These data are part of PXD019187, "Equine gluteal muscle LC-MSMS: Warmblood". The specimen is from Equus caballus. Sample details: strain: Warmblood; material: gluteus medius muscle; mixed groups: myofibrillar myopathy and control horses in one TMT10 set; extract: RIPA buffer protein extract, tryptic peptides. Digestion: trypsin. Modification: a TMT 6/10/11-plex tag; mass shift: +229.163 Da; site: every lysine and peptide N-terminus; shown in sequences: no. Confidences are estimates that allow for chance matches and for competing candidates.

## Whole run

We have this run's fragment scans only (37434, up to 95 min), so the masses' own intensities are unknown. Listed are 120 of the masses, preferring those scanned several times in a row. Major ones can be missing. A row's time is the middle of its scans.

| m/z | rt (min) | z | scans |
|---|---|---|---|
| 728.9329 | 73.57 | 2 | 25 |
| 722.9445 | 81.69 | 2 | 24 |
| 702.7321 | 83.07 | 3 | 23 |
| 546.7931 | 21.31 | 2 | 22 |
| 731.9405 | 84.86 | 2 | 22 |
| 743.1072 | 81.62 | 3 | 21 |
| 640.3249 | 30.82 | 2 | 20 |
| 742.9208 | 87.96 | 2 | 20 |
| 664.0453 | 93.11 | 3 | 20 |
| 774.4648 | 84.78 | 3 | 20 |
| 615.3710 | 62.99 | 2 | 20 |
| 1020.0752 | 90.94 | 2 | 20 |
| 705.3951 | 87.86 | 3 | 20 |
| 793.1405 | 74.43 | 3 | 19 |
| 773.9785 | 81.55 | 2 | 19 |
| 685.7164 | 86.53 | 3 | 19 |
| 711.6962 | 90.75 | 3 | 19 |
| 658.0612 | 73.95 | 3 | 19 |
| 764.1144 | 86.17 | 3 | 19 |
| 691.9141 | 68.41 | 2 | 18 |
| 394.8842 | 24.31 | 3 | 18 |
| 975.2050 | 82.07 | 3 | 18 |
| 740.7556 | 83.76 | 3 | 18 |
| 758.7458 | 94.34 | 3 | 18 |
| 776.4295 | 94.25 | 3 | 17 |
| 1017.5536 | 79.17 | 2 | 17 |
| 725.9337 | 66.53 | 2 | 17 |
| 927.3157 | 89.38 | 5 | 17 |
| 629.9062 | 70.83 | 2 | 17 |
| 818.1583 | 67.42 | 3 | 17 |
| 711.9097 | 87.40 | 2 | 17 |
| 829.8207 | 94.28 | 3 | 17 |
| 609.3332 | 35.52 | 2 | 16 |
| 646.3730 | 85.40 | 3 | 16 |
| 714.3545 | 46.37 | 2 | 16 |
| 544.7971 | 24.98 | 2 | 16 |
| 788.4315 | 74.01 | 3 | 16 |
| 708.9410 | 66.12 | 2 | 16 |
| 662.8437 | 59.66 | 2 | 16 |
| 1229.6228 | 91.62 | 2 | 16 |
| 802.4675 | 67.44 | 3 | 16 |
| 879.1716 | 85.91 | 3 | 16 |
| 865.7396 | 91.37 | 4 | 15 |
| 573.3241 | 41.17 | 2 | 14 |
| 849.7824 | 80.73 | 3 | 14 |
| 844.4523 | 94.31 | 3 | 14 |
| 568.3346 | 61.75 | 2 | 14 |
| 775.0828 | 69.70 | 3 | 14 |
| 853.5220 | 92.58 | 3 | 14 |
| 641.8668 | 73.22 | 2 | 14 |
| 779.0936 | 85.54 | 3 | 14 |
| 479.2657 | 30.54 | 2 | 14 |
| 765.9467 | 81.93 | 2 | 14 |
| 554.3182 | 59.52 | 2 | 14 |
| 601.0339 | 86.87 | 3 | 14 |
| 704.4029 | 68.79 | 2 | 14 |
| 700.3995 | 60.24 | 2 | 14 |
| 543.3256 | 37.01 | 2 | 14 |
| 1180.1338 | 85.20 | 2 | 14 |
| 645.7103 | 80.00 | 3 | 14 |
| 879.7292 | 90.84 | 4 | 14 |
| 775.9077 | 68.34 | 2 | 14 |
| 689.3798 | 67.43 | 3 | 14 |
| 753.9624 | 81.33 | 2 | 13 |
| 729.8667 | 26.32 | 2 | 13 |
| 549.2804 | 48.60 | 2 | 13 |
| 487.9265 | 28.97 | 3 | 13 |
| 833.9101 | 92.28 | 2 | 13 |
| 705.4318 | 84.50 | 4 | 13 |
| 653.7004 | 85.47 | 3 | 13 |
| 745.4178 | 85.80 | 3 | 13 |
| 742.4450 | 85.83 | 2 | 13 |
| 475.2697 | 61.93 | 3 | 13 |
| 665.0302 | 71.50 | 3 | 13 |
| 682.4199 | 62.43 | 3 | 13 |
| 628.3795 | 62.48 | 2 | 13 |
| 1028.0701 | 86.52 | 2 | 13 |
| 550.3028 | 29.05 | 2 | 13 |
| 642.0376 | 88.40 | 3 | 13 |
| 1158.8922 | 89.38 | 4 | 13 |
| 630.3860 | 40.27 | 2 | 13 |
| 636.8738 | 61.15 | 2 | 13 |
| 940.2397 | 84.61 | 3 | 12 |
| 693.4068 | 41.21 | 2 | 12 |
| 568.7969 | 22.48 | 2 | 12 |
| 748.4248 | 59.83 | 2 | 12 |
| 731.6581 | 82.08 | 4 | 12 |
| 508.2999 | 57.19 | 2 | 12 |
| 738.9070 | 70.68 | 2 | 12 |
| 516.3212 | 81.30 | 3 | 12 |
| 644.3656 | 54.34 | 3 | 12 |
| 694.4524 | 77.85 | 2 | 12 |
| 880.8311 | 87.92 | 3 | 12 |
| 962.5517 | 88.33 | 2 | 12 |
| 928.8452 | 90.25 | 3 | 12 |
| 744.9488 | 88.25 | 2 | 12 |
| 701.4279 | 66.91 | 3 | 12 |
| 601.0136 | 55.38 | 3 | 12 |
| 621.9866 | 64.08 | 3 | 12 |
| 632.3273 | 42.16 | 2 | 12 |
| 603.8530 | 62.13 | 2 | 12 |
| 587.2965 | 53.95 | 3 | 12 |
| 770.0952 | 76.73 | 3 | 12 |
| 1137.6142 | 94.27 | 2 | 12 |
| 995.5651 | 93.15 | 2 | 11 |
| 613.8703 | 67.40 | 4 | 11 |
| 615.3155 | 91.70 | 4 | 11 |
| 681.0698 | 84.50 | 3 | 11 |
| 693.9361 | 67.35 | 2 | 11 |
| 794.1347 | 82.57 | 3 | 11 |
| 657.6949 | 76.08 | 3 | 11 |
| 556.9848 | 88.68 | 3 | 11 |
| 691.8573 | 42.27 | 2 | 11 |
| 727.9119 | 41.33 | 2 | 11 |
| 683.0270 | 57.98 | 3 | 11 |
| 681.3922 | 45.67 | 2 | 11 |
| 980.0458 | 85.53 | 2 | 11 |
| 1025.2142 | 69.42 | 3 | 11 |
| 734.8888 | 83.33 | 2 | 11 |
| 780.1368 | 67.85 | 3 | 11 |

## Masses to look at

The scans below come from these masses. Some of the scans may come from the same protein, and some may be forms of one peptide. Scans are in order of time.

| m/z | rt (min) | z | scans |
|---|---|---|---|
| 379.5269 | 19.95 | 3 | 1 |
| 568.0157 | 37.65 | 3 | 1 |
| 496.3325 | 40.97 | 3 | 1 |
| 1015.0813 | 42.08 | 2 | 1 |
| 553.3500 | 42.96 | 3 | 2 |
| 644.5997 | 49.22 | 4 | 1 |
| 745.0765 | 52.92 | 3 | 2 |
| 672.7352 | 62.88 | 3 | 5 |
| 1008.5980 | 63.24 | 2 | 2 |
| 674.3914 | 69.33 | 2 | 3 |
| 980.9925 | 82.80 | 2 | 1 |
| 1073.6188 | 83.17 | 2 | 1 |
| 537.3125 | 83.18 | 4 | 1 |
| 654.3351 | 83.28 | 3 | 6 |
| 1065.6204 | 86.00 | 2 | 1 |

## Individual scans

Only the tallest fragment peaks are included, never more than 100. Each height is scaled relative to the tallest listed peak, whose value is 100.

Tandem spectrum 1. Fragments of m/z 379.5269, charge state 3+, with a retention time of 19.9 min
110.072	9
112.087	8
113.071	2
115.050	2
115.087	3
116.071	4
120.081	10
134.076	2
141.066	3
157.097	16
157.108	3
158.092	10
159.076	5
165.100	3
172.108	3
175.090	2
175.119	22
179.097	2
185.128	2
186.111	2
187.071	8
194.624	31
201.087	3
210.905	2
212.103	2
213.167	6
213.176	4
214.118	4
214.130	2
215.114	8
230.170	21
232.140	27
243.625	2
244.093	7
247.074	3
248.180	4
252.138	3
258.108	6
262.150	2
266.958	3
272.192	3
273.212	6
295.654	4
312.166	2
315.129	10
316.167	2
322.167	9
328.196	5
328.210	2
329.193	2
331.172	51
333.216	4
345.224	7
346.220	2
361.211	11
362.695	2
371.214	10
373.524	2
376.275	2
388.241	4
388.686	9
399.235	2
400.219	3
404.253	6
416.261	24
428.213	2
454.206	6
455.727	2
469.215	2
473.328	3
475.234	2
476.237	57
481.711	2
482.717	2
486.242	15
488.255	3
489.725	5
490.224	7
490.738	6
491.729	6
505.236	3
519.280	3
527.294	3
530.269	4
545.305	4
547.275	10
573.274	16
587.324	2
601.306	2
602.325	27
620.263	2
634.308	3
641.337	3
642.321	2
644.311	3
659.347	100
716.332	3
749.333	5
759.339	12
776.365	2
Best match: MDASDRGR
Chance of being right: 99%
Assigned peaks: 175.12 = y1+ +R; 232.14 = y2+ +G; 388.24 = y3+ +R; 194.62 = y3++; 252.14 = y4++ +D; 295.65 = y5++ +S; 331.17 = y6++ +A; 776.37 = y7+ +D; 388.69 = y7++; 361.21 = b1+ +M; 476.24 = b2+ +D; 547.28 = b3+ +A; 634.31 = b4+ +S; 749.33 = b5+ +D; 157.11 = y1-H2O+; 158.09 = y1-NH3+; 214.13 = y2-H2O+; 215.11 = y2-NH3+; 371.21 = y3-NH3+; 186.11 = y3-NH3++; 486.24 = y4-NH3+; 243.63 = y4-NH3++; 573.27 = y5-NH3+; 644.31 = y6-NH3+; 322.17 = y6-H2O++; 759.34 = y7-NH3+; 333.22 = a1+; 519.28 = a3+; 373.52 = parent-H2O+++; 141.07 = internal AS-H2O; 159.08 = internal AS; 187.07 = internal DA; 112.09 = imm R-NH3; 230.17 = tag ion

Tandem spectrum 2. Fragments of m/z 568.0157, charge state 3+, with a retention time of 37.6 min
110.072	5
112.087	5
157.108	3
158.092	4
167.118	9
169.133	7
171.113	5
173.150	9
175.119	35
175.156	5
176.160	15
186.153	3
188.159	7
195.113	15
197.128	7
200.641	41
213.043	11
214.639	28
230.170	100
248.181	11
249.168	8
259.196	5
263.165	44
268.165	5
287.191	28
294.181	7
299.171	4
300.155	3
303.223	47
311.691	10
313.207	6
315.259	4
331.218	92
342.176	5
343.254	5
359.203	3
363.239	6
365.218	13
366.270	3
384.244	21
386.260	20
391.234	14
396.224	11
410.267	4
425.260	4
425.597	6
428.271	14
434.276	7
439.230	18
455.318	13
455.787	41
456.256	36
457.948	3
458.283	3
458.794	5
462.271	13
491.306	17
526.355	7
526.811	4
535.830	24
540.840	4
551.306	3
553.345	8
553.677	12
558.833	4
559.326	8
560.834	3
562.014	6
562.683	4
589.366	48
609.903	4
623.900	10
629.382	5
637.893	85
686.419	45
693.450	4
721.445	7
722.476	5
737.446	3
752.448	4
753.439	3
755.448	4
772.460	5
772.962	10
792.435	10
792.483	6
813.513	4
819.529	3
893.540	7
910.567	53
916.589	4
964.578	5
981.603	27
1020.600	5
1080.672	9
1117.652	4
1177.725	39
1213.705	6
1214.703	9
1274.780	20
Best match: TPPPVAPKPPSR
Chance of being right: 99%
Assigned peaks: 175.12 = y1+ +R; 359.20 = y3+ +PS; 456.26 = y4+ +P; 813.51 = y5+ +K; 910.57 = y6+ +P; 455.79 = y6++; 981.60 = y7+ +A; 491.31 = y7++; 1080.67 = y8+ +V; 540.84 = y8++; 1177.73 = y9+ +P; 589.37 = y9++; 1274.78 = y10+ +P; 637.89 = y10++; 425.60 = y10+++; 686.42 = y11++ +P; 457.95 = y11+++; 331.22 = b1+ +T; 428.27 = b2+ +P; 721.45 = b5+ +PPV; 792.48 = b6+ +A; 623.90 = b8++ +PK; 157.11 = y1-H2O+; 158.09 = y1-NH3+; 342.18 = y3-NH3+; 439.23 = y4-NH3+; 893.54 = y6-NH3+; 964.58 = y7-NH3+; 629.38 = y10-NH3++; 303.22 = a1+; 693.45 = a5+; 562.01 = parent-H2O+++; 167.12 = internal PP-CO; 169.13 = internal PV-CO; 171.11 = internal VA; 195.11 = internal PP; 197.13 = internal PV; 268.17 = internal PVA; 294.18 = internal PPV; 365.22 = internal PPVA; 391.23 = internal PPPV; 455.32 = internal PK; 462.27 = internal PPPVA; 526.36 = internal APK; 559.33 = internal PPPVAP; 722.48 = internal PVAPK; 819.53 = internal PPVAPK; 112.09 = imm R-NH3; 230.17 = tag ion; 458.28 = y11+++ isotope

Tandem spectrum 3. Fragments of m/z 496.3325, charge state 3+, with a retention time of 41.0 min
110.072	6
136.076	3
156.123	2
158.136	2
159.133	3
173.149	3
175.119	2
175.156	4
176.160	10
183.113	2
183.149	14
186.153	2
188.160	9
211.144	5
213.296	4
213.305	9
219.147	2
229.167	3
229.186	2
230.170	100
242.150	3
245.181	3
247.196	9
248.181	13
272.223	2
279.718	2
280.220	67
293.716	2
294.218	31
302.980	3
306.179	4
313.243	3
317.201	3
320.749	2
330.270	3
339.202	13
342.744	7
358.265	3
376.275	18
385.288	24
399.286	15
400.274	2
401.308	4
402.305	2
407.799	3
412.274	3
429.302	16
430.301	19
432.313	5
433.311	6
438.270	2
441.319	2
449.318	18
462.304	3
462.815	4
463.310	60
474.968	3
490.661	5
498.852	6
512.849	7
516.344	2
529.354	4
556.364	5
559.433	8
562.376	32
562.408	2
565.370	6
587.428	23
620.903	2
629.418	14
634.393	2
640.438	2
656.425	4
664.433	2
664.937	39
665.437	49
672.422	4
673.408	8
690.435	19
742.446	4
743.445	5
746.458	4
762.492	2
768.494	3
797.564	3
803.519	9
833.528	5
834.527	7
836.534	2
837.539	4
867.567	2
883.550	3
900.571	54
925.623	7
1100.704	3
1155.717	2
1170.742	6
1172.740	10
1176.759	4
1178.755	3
Best match: KPLQVSK
Chance of being right: 99%
Assigned peaks: 376.28 = y1+ +K; 463.31 = y2+ +S; 562.38 = y3+ +V; 690.44 = y4+ +Q; 803.52 = y5+ +L; 900.57 = y6+ +P; 587.43 = b1+ +K; 294.22 = b1++; 342.74 = b2++ +P; 797.56 = b3+ +L; 399.29 = b3++; 925.62 = b4+ +Q; 512.85 = b5++ +V; 556.36 = b6++ +S; 358.27 = y1-H2O+; 672.42 = y4-H2O+; 673.41 = y4-NH3+; 883.55 = y6-NH3+; 559.43 = a1+; 490.66 = parent-NH3+++; 339.20 = internal PLQ; 438.27 = internal PLQV; 230.17 = tag ion

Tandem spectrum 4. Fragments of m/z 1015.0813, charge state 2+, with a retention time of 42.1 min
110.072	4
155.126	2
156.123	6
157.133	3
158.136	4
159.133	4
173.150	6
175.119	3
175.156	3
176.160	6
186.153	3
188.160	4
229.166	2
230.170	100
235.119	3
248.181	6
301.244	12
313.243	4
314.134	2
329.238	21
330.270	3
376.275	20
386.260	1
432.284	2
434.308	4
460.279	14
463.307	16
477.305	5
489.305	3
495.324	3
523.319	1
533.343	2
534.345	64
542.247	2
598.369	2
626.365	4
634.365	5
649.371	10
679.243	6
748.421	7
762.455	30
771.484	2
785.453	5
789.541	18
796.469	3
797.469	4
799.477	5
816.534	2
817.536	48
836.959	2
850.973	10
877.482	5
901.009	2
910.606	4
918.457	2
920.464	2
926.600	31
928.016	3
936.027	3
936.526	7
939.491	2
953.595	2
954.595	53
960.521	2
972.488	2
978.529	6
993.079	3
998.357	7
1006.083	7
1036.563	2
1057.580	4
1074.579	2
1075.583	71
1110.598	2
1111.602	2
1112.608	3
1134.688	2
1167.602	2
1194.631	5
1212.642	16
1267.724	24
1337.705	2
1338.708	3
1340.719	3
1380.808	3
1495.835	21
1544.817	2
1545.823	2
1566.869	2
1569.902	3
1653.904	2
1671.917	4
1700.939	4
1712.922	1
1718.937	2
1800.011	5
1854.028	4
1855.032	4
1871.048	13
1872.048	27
Best match: VMKHPTDLDASK
Chance of being right: 99%
Assigned peaks: 376.28 = y1+ +K; 463.31 = y2+ +S; 534.35 = y3+ +A; 649.37 = y4+ +D; 762.46 = y5+ +L; 877.48 = y6+ +D; 978.53 = y7+ +T; 1075.58 = y8+ +P; 1212.64 = y9+ +H; 1569.90 = y10+ +K; 785.45 = y10++; 1700.94 = y11+ +M; 850.97 = y11++; 329.24 = b1+ +V; 460.28 = b2+ +M; 817.54 = b3+ +K; 954.60 = b4+ +H; 1267.72 = b7+ +PTD; 634.37 = b7++; 1380.81 = b8+ +L; 1495.84 = b9+ +D; 748.42 = b9++; 1566.87 = b10+ +A; 1653.90 = b11+ +S; 960.52 = y7-H2O+; 1057.58 = y8-H2O+; 1194.63 = y9-H2O+; 1134.69 = b6-H2O+; 301.24 = a1+; 432.28 = a2+; 789.54 = a3+; 926.60 = a4+; 1006.08 = parent-H2O++; 235.12 = internal HP; 314.13 = internal PTD; 489.31 = internal MK; 495.32 = internal KH; 542.25 = internal PTDLD; 626.37 = internal MKH; 110.07 = imm H; 230.17 = tag ion

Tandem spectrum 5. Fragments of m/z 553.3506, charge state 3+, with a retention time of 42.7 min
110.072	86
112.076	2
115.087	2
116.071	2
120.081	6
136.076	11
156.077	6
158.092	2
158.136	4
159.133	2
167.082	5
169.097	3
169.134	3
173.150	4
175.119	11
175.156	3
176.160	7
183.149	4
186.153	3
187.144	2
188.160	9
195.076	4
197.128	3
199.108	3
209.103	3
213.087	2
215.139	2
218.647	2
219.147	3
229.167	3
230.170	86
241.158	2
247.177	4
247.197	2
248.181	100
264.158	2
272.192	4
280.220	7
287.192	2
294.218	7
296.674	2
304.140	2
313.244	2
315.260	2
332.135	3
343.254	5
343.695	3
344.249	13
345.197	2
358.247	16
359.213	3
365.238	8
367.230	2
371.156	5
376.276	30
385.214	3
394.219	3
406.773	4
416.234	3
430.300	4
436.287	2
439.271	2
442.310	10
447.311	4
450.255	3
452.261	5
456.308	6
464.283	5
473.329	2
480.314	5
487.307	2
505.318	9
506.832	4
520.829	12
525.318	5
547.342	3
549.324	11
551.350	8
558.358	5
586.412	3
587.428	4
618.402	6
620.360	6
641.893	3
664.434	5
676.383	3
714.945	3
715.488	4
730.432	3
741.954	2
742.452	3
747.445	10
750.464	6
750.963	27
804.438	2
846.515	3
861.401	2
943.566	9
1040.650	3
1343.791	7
Best match: KQPVEIEK
Chance of being right: 99%
Assigned peaks: 376.28 = y1+ +K; 505.32 = y2+ +E; 618.40 = y3+ +I; 747.45 = y4+ +E; 846.52 = y5+ +V; 943.57 = y6+ +P; 587.43 = b1+ +K; 294.22 = b1++; 715.49 = b2+ +Q; 358.25 = b2++; 406.77 = b3++ +P; 456.31 = b4++ +V; 1040.65 = b5+ +E; 520.83 = b5++; 641.89 = b7++ +IE; 487.31 = y2-H2O+; 230.17 = tag ion

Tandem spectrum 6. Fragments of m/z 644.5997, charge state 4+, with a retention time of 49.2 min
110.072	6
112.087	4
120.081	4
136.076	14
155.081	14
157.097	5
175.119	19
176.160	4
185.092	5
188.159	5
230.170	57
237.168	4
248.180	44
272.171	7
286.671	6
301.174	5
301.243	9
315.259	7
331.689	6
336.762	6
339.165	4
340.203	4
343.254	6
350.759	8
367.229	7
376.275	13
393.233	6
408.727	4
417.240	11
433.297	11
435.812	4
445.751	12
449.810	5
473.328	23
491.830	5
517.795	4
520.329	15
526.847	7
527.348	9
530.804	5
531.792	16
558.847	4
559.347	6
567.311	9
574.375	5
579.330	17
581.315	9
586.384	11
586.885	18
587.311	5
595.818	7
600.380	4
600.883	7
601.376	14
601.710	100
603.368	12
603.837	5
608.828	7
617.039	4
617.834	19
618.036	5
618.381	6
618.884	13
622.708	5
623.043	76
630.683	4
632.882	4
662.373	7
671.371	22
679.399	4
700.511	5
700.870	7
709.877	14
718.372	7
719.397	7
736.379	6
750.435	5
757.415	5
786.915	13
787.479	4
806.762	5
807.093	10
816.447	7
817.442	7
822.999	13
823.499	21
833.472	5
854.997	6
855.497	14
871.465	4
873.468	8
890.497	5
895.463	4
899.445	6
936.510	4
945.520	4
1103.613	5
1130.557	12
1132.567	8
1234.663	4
Best match: ADRYVVEATPSPGLGPGPGPRPR
Chance of being right: 99%
Assigned peaks: 175.12 = y1+ +R; 272.17 = y2+ +P; 679.40 = y6+; 340.20 = y6++; 833.47 = y8+ +PG; 417.24 = y8++; 890.50 = y9+ +G; 445.75 = y9++; 530.80 = y11++ +GL; 579.33 = y12++ +P; 671.37 = y14++ +PS; 757.42 = y16++ +AT; 871.47 = y18++ +VE; 581.32 = y18+++; 286.67 = b3++ +ADR; 531.79 = b7++; 567.31 = b8++ +A; 1234.66 = b9+ +T; 617.83 = b9++; 709.88 = b11++ +PS; 786.92 = b13++ +PG; 662.37 = y6-NH3+; 331.69 = y6-NH3++; 719.40 = y7-NH3+; 873.47 = y9-NH3+; 718.37 = b4-NH3+; 817.44 = b5-NH3+; 608.83 = b9-H2O++; 700.87 = b11-H2O++; 339.17 = internal PSPG; 112.09 = imm R-NH3; 136.08 = imm Y; 230.17 = tag ion

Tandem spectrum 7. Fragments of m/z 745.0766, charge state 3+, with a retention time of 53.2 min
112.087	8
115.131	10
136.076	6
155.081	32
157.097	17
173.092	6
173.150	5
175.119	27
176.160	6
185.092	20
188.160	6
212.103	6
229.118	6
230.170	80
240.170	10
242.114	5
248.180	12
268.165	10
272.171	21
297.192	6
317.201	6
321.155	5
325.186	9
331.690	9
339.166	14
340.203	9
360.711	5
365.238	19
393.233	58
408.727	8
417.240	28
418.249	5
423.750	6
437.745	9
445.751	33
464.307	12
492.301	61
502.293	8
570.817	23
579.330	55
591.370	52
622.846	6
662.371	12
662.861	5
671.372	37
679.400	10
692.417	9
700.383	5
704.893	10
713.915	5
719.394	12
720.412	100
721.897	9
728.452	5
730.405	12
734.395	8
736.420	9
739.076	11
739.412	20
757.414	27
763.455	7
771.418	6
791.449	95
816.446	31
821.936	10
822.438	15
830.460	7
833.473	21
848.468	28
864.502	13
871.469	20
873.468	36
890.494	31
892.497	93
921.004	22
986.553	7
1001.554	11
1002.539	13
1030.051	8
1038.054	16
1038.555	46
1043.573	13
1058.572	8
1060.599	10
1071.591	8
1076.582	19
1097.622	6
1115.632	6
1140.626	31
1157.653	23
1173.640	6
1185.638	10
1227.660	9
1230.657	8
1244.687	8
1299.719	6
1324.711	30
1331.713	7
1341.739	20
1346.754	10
Against scan 6, the neutral mass is about 342.16 Da lighter. Shared peaks include scan 6's y8+, y8++, y9+, y9++, y12++, y14++, y16++ and y18++. Moved by the same mass: scan 6's b9+ to 892.50 (b6+ here).
Best match: YVVEATPSPGLGPGPGPRPR
Chance of being right: 99%
Assigned peaks: 175.12 = y1+ +R; 272.17 = y2+ +P; 679.40 = y6+; 340.20 = y6++; 736.42 = y7+ +G; 833.47 = y8+ +P; 417.24 = y8++; 890.49 = y9+ +G; 445.75 = y9++; 502.29 = y10++ +L; 1060.60 = y11+ +G; 1157.65 = y12+ +P; 579.33 = y12++; 1244.69 = y13+ +S; 622.85 = y13++; 1341.74 = y14+ +P; 671.37 = y14++; 721.90 = y15++ +T; 757.41 = y16++ +A; 821.94 = y17++ +E; 871.47 = y18++ +V; 921.00 = y19++ +V; 393.23 = b1+ +Y; 492.30 = b2+ +V; 591.37 = b3+ +V; 720.41 = b4+ +E; 791.45 = b5+ +A; 892.50 = b6+ +T; 1076.58 = b8+ +PS; 1173.64 = b9+ +P; 1230.66 = b10+ +G; 662.37 = y6-NH3+; 331.69 = y6-NH3++; 719.39 = y7-NH3+; 816.45 = y8-NH3+; 408.73 = y8-NH3++; 873.47 = y9-NH3+; 986.55 = y10-NH3+; 1043.57 = y11-NH3+; 1140.63 = y12-NH3+; 570.82 = y12-NH3++; 1227.66 = y13-NH3+; 1324.71 = y14-NH3+; 662.86 = y14-NH3++; 1058.57 = b8-H2O+; 365.24 = a1+; 464.31 = a2+; 692.42 = a4+; 763.46 = a5+; 864.50 = a6+; 739.08 = parent-H2O+++; 739.41 = parent-NH3+++; 155.08 = internal PG; 157.10 = internal PS-CO; 173.09 = internal AT; 185.09 = internal PS; 212.10 = internal GPG; 229.12 = internal VE; 242.11 = internal SPG; 268.17 = internal PGL; 325.19 = internal PGLG; 339.17 = internal PSPG; 112.09 = imm R-NH3; 136.08 = imm Y; 230.17 = tag ion; 822.44 = y17++ isotope

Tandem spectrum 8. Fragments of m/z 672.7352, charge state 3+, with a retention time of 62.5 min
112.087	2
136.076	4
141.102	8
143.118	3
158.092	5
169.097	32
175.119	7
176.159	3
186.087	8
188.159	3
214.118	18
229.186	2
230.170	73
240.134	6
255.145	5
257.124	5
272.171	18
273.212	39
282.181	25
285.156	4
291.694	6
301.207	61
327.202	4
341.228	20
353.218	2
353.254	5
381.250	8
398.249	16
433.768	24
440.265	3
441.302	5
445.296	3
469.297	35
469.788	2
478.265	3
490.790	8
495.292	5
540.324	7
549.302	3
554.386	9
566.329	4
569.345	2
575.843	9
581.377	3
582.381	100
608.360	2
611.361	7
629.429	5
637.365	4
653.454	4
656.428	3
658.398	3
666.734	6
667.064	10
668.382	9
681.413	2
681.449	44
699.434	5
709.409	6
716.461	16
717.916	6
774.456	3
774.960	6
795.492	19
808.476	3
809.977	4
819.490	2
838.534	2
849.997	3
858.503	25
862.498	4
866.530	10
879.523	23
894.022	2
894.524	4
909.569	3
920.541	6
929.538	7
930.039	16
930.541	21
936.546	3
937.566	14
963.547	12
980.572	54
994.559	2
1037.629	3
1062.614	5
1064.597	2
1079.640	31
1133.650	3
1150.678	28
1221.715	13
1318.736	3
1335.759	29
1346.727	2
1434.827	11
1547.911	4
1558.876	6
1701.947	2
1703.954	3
Best match: TNHVIRRLELSVPPR
Chance of being right: 90%
Assigned peaks: 175.12 = y1+ +R; 272.17 = y2+ +P; 774.96 = b11++; 158.09 = y1-NH3+; 255.15 = y2-NH3+; 666.73 = parent-H2O+++; 667.06 = parent-NH3+++; 112.09 = imm R-NH3; 230.17 = tag ion

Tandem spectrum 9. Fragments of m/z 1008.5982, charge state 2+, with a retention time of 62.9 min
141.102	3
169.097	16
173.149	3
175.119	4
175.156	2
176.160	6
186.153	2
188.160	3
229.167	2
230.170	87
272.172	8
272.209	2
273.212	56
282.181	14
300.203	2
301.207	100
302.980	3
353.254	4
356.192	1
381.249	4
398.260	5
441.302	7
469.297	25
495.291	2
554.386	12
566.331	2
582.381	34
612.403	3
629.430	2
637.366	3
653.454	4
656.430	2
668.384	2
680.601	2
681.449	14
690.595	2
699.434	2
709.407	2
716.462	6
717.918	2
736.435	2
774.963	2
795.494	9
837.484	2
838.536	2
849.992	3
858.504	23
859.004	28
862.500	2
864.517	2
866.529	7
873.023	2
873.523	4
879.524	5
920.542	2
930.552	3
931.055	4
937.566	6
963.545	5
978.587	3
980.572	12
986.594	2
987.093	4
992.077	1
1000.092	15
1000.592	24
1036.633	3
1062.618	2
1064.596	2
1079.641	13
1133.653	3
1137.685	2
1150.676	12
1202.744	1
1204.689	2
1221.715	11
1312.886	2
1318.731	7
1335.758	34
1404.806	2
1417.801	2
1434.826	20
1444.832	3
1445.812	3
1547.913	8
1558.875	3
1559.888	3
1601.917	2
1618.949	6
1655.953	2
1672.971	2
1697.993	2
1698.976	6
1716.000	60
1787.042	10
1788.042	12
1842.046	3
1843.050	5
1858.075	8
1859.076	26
Same neutral mass as scan 8, in a different charge state and at about the same time. Recurring here: that scan's b11++, y1+ and y2+.
Best match: TNHVIRRLELSVPPR
Chance of being right: 90%
Assigned peaks: 175.12 = y1+ +R; 272.17 = y2+ +P; 774.96 = b11++; 873.02 = b13++ +VP; 864.52 = b13-NH3++; 1000.09 = parent-NH3++; 230.17 = tag ion; 1000.59 = parent-NH3++ isotope

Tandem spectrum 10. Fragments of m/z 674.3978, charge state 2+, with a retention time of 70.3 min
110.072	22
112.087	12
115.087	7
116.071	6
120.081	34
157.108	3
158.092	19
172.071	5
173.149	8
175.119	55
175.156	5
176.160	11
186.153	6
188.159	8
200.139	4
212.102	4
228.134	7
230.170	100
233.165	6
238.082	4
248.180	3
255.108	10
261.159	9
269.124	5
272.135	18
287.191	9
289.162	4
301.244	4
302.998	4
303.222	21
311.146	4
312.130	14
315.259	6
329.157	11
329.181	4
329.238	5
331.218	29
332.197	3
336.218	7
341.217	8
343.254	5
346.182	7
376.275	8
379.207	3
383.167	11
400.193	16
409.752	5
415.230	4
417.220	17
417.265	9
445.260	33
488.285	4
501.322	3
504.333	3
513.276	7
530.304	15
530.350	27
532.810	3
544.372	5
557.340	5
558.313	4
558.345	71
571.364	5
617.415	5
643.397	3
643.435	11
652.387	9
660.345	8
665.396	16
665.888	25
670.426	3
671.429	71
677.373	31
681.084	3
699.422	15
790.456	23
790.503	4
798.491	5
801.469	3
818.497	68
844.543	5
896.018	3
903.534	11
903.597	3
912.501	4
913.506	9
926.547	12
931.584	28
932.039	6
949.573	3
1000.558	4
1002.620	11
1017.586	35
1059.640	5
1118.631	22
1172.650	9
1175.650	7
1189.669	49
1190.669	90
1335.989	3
Best match: TNLIFLAGNR
Chance of being right: 99%
Assigned peaks: 175.12 = y1+ +R; 289.16 = y2+ +N; 346.18 = y3+ +G; 417.22 = y4+ +A; 530.30 = y5+ +L; 677.37 = y6+ +F; 790.46 = y7+ +I; 903.53 = y8+ +L; 1017.59 = y9+ +N; 331.22 = b1+ +T; 445.26 = b2+ +N; 558.35 = b3+ +L; 671.43 = b4+ +I; 818.50 = b5+ +F; 931.58 = b6+ +L; 1002.62 = b7+ +A; 1059.64 = b8+ +G; 157.11 = y1-H2O+; 158.09 = y1-NH3+; 272.14 = y2-NH3+; 329.16 = y3-NH3+; 400.19 = y4-NH3+; 513.28 = y5-NH3+; 660.35 = y6-NH3+; 1000.56 = y9-NH3+; 801.47 = b5-NH3+; 303.22 = a1+; 417.27 = a2+; 530.35 = a3+; 643.44 = a4+; 790.50 = a5+; 903.60 = a6+; 665.40 = parent-H2O++; 665.89 = parent-NH3++; 172.07 = internal GN; 200.14 = internal NL-CO; 228.13 = internal NL; 233.17 = internal IF-CO; 261.16 = internal IF; 332.20 = internal FLA; 341.22 = internal NLI; 488.29 = internal NLIF; 112.09 = imm R-NH3; 120.08 = imm F; 230.17 = tag ion
Another precursor seems to contribute: VIEQVQHINLLQK (3+, m/z 674.08): 376.28 = y1+; 504.33 = y2+; 571.36 = b3+; 617.42 = y3+; 699.42 = b4+; 798.49 = b5+; 844.54 = y5+; 926.55 = b6+

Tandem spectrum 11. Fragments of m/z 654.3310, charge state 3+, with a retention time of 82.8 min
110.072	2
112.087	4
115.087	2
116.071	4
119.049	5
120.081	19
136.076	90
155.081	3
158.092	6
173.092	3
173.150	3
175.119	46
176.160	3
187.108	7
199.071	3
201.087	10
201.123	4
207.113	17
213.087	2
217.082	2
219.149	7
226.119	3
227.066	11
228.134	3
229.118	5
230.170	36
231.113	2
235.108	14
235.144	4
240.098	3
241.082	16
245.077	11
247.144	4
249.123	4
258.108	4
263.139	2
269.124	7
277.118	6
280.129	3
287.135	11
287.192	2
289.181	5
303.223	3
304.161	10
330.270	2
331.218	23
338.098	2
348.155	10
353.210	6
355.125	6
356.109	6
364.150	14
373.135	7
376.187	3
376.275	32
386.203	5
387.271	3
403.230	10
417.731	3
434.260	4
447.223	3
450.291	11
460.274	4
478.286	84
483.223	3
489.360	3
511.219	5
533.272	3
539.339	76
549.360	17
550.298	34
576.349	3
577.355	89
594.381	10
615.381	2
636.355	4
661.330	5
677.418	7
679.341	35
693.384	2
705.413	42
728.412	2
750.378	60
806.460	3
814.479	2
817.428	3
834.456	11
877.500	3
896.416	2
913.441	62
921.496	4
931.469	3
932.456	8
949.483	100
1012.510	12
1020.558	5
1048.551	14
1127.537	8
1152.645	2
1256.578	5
Best match: TFVQEDVYAEFVER
Chance of being right: 99%
Assigned peaks: 175.12 = y1+ +R; 304.16 = y2+ +E; 403.23 = y3+ +V; 550.30 = y4+ +F; 679.34 = y5+ +E; 750.38 = y6+ +A; 913.44 = y7+ +Y; 1012.51 = y8+ +V; 1127.54 = y9+ +D; 1256.58 = y10+ +E; 331.22 = b1+ +T; 478.29 = b2+ +F; 577.36 = b3+ +V; 705.41 = b4+ +Q; 834.46 = b5+ +E; 949.48 = b6+ +D; 1048.55 = b7+ +V; 158.09 = y1-NH3+; 287.14 = y2-NH3+; 386.20 = y3-NH3+; 533.27 = y4-NH3+; 661.33 = y5-H2O+; 896.42 = y7-NH3+; 460.27 = b2-H2O+; 817.43 = b5-NH3+; 931.47 = b6-H2O+; 932.46 = b6-NH3+; 303.22 = a1+; 450.29 = a2+; 549.36 = a3+; 677.42 = a4+; 806.46 = a5+; 921.50 = a6+; 1020.56 = a7+; 173.09 = internal AE-CO; 201.09 = internal AE; 201.12 = internal VE-CO; 207.11 = internal YA-CO; 217.08 = internal ED-CO; 219.15 = internal FV-CO; 227.07 = internal ED-H2O; 228.13 = internal VQ; 229.12 = internal VE; 235.11 = internal YA; 235.14 = internal VY-CO; 240.10 = internal QE-H2O; 245.08 = internal ED; 247.14 = internal FV; 249.12 = internal EF-CO; 258.11 = internal QE; 263.14 = internal VY; 277.12 = internal EF; 348.16 = internal AEF; 355.13 = internal QED-H2O; 364.15 = internal YAE; 373.14 = internal QED; 376.19 = internal EFV; 447.22 = internal AEFV; 511.22 = internal YAEF; 112.09 = imm R-NH3; 120.08 = imm F; 136.08 = imm Y; 230.17 = tag ion

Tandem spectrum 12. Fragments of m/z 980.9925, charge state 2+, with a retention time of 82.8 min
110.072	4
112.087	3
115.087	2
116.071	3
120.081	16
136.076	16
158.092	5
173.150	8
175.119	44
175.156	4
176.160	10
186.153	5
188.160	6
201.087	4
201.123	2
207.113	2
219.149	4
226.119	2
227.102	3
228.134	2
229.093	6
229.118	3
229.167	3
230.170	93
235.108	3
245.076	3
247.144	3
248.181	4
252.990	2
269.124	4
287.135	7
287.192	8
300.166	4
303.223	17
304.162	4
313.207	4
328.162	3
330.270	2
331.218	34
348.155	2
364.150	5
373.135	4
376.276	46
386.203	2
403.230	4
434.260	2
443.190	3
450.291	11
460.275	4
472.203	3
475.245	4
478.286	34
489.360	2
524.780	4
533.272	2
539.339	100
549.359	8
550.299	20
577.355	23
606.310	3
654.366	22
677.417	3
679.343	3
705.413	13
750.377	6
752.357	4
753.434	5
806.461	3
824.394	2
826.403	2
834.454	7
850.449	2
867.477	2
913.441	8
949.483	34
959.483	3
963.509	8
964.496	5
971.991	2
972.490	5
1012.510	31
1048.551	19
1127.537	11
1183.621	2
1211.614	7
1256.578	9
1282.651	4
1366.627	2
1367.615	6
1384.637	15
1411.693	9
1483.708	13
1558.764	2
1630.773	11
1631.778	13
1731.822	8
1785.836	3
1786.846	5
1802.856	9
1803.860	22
The same neutral mass as scan 11, in a different charge state and at about the same time. Recurring here: scan 11's y3+, y4+, y5+, y6+, y7+, y8+, y9+ and y10+.
Best match: TFVQEDVYAEFVER
Chance of being right: 99%
Assigned peaks: 175.12 = y1+ +R; 304.16 = y2+ +E; 403.23 = y3+ +V; 550.30 = y4+ +F; 679.34 = y5+ +E; 750.38 = y6+ +A; 913.44 = y7+ +Y; 1012.51 = y8+ +V; 1127.54 = y9+ +D; 1256.58 = y10+ +E; 1384.64 = y11+ +Q; 1483.71 = y12+ +V; 1630.77 = y13+ +F; 331.22 = b1+ +T; 478.29 = b2+ +F; 577.36 = b3+ +V; 705.41 = b4+ +Q; 834.45 = b5+ +E; 949.48 = b6+ +D; 1048.55 = b7+ +V; 1211.61 = b8+ +Y; 1282.65 = b9+ +A; 1411.69 = b10+ +E; 1558.76 = b11+ +F; 158.09 = y1-NH3+; 287.14 = y2-NH3+; 386.20 = y3-NH3+; 533.27 = y4-NH3+; 1366.63 = y11-H2O+; 1367.62 = y11-NH3+; 460.28 = b2-H2O+; 303.22 = a1+; 450.29 = a2+; 549.36 = a3+; 677.42 = a4+; 806.46 = a5+; 1183.62 = a8+; 971.99 = parent-H2O++; 972.49 = parent-NH3++; 201.09 = internal AE; 201.12 = internal VE-CO; 207.11 = internal YA-CO; 219.15 = internal FV-CO; 228.13 = internal VQ; 229.12 = internal VE; 235.11 = internal YA; 245.08 = internal ED; 247.14 = internal FV; 348.16 = internal AEF; 364.15 = internal YAE; 373.14 = internal QED; 472.20 = internal VQED; 112.09 = imm R-NH3; 120.08 = imm F; 136.08 = imm Y; 230.17 = tag ion; 1631.78 = y13+ isotope

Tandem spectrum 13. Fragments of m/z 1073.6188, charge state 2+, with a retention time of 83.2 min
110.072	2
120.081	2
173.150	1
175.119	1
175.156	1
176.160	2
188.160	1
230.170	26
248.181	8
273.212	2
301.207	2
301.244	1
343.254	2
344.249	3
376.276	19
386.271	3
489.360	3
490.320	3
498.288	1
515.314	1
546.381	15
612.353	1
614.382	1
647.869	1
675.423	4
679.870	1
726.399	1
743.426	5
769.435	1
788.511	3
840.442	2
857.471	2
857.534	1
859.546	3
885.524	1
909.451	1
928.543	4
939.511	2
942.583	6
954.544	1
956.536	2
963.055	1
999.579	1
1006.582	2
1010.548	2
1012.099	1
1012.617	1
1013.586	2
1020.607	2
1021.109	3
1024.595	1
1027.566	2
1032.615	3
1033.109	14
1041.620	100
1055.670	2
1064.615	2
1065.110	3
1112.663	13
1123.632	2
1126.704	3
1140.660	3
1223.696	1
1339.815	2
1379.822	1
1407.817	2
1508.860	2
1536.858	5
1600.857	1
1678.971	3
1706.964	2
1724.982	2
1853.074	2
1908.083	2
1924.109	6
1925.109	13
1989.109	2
Best match: REVENVAIM(ox)ALEGLK
Chance of being right: 99%
Assigned peaks: 376.28 = y1+ +K; 489.36 = y2+ +L; 546.38 = y3+ +G; 675.42 = y4+ +E; 788.51 = y5+ +L; 859.55 = y6+ +A; 1006.58 = y7+ +M(ox); 386.27 = b1+ +R; 515.31 = b2+ +E; 614.38 = b3+ +V; 743.43 = b4+ +E; 857.47 = b5+ +N; 956.54 = b6+ +V; 1027.57 = b7+ +A; 1140.66 = b8+ +I; 679.87 = b10++ +M(ox)A; 1600.86 = b12+ +LE; 942.58 = y7-CH4SO+; 1055.67 = y8-CH4SO+; 1126.70 = y9-CH4SO+; 1339.82 = y11-CH4SO+; 498.29 = b2-NH3+; 726.40 = b4-NH3+; 840.44 = b5-NH3+; 939.51 = b6-NH3+; 1010.55 = b7-NH3+; 1123.63 = b8-NH3+; 1223.70 = b9-CH4SO+; 1407.82 = b11-CH4SO+; 1536.86 = b12-CH4SO+; 1706.96 = b14-CH4SO+; 928.54 = a6+; 999.58 = a7+; 1112.66 = a8+; 1041.62 = parent-CH4SO++; 1064.62 = parent-H2O++; 1065.11 = parent-NH3++; 230.17 = tag ion

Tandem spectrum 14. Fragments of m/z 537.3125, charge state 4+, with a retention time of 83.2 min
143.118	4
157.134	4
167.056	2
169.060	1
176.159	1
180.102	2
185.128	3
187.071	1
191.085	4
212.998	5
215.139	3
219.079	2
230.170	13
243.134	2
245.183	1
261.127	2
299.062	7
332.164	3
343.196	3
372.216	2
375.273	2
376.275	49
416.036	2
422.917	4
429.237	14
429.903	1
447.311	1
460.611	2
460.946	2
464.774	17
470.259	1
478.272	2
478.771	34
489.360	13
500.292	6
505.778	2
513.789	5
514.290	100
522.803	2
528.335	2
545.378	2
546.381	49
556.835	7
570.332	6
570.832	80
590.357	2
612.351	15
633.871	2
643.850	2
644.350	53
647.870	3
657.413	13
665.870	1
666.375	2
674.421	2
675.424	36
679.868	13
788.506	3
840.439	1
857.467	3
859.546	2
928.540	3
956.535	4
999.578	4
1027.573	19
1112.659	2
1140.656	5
The same neutral mass as scan 13, in a different charge state and at about the same time. The peaks in common include scan 13's b8+, b10++, y1+, y2+, y3+, y4+, y5+ and y6+.
Best match: REVENVAIM(ox)ALEGLK
Chance of being right: 99%
Assigned peaks: 376.28 = y1+ +K; 489.36 = y2+ +L; 245.18 = y2++; 546.38 = y3+ +G; 675.42 = y4+ +E; 788.51 = y5+ +L; 859.55 = y6+ +A; 372.22 = b4++; 857.47 = b5+ +N; 429.24 = b5++; 956.54 = b6+ +V; 478.77 = b6++; 1027.57 = b7+ +A; 514.29 = b7++; 1140.66 = b8+ +I; 570.83 = b8++; 644.35 = b9++ +M(ox); 679.87 = b10++ +A; 657.41 = y4-H2O+; 840.44 = b5-NH3+; 470.26 = b6-NH3++; 505.78 = b7-NH3++; 928.54 = a6+; 999.58 = a7+; 1112.66 = a8+; 157.13 = internal AI-CO; 169.06 = internal EG-H2O; 185.13 = internal AI; 187.07 = internal EG; 191.09 = internal M(ox)A-CO; 215.14 = internal LE-CO; 219.08 = internal M(ox)A; 243.13 = internal LE; 261.13 = internal IM(ox); 332.16 = internal AIM(ox); 230.17 = tag ion

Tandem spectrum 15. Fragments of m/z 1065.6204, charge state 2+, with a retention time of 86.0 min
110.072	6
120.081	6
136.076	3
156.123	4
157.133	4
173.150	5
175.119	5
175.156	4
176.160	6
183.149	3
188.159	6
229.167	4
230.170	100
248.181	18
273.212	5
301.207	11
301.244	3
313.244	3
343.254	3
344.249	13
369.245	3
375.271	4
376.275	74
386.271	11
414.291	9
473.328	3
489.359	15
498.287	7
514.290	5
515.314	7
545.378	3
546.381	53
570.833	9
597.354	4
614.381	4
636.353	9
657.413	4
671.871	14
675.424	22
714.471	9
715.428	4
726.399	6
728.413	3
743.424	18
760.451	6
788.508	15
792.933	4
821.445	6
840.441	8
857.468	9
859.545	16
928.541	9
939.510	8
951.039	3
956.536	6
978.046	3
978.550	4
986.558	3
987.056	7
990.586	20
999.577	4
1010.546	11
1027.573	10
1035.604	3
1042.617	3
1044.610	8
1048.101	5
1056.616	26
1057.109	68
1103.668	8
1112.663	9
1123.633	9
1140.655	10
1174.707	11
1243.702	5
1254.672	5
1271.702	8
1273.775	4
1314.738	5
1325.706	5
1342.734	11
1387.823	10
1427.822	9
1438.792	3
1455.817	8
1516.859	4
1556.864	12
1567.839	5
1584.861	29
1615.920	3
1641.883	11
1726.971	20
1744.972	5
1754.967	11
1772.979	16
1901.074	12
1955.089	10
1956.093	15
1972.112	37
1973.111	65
Relative to scan 14, this peptide measures about 15.99 Da lighter. Shared peaks include scan 14's b8+, b8++, y1+, y2+, y3+, y4+, y5+ and y6+. Moved by the same mass, divided by the ion's charge: scan 14's b9++ to 636.35, b10++ to 671.87.
Best match: REVENVAIMALEGLK
Chance of being right: 99%
Assigned peaks: 376.28 = y1+ +K; 489.36 = y2+ +L; 546.38 = y3+ +G; 675.42 = y4+ +E; 788.51 = y5+ +L; 859.55 = y6+ +A; 990.59 = y7+ +M; 1103.67 = y8+ +I; 1174.71 = y9+ +A; 1273.78 = y10+ +V; 1387.82 = y11+ +N; 1516.86 = y12+ +E; 1615.92 = y13+ +V; 1744.97 = y14+ +E; 386.27 = b1+ +R; 515.31 = b2+ +E; 614.38 = b3+ +V; 743.42 = b4+ +E; 857.47 = b5+ +N; 956.54 = b6+ +V; 1027.57 = b7+ +A; 514.29 = b7++; 1140.66 = b8+ +I; 570.83 = b8++; 1271.70 = b9+ +M; 636.35 = b9++; 1342.73 = b10+ +A; 671.87 = b10++; 1455.82 = b11+ +L; 728.41 = b11++; 1584.86 = b12+ +E; 792.93 = b12++; 1641.88 = b13+ +G; 821.45 = b13++; 1754.97 = b14+ +L; 657.41 = y4-H2O+; 1726.97 = y14-H2O+; 498.29 = b2-NH3+; 597.35 = b3-NH3+; 726.40 = b4-NH3+; 840.44 = b5-NH3+; 939.51 = b6-NH3+; 1010.55 = b7-NH3+; 1123.63 = b8-NH3+; 1254.67 = b9-NH3+; 1325.71 = b10-NH3+; 1438.79 = b11-NH3+; 1567.84 = b12-NH3+; 715.43 = a4+; 928.54 = a6+; 999.58 = a7+; 1112.66 = a8+; 1243.70 = a9+; 1314.74 = a10+; 1427.82 = a11+; 1556.86 = a12+; 1056.62 = parent-H2O++; 1057.11 = parent-NH3++; 230.17 = tag ion

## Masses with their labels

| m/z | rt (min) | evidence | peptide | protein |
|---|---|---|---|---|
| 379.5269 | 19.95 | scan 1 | MDASDRGR | ALDH2 |
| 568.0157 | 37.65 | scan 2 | TPPPVAPKPPSR | SYNPO2L |
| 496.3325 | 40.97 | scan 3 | KPLQVSK | SYNPO2L |
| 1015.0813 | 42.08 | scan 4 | VMKHPTDLDASK | CKMT2 |
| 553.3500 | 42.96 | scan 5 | KQPVEIEK | Haptoglobin (F6XWM5) |
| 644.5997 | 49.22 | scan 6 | ADRYVVEATPSPGLGPGPGPRPR | SYNPO2L |
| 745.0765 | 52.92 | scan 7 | YVVEATPSPGLGPGPGPRPR | SYNPO2L |
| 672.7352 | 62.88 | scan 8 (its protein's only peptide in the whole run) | TNHVIRRLELSVPPR | RAB18 (rests on one peptide) |
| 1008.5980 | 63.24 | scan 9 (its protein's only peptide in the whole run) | TNHVIRRLELSVPPR | RAB18 (rests on one peptide) |
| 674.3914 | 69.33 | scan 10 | TNLIFLAGNR | AARSD1 |
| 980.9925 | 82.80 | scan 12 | TFVQEDVYAEFVER | ALDH2 |
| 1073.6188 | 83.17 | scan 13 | REVENVAIM(ox)ALEGLK | CKMT2 |
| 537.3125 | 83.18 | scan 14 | REVENVAIM(ox)ALEGLK | CKMT2 |
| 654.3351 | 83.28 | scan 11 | TFVQEDVYAEFVER | ALDH2 |
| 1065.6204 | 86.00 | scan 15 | REVENVAIMALEGLK | CKMT2 |

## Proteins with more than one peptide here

- Scans 1, 11 and 12: 2 peptides of Aldehyde dehydrogenase, mitochondrial (ALDH2, P12762). These scans cover residues 79-86 and 308-321 of its 500 residues.
- Scans 2, 3, 6 and 7: 4 peptides of Synaptopodin 2-like protein (SYNPO2L, F7DZH1). These scans cover residues 29-35, 770-781 and 818-840 of its 1031 residues.
- Scans 4, 13, 14 and 15: 2 peptides of Creatine kinase S-type, mitochondrial (CKMT2, F6X8T2). These scans cover residues 286-297 and 334-348 of its 567 residues.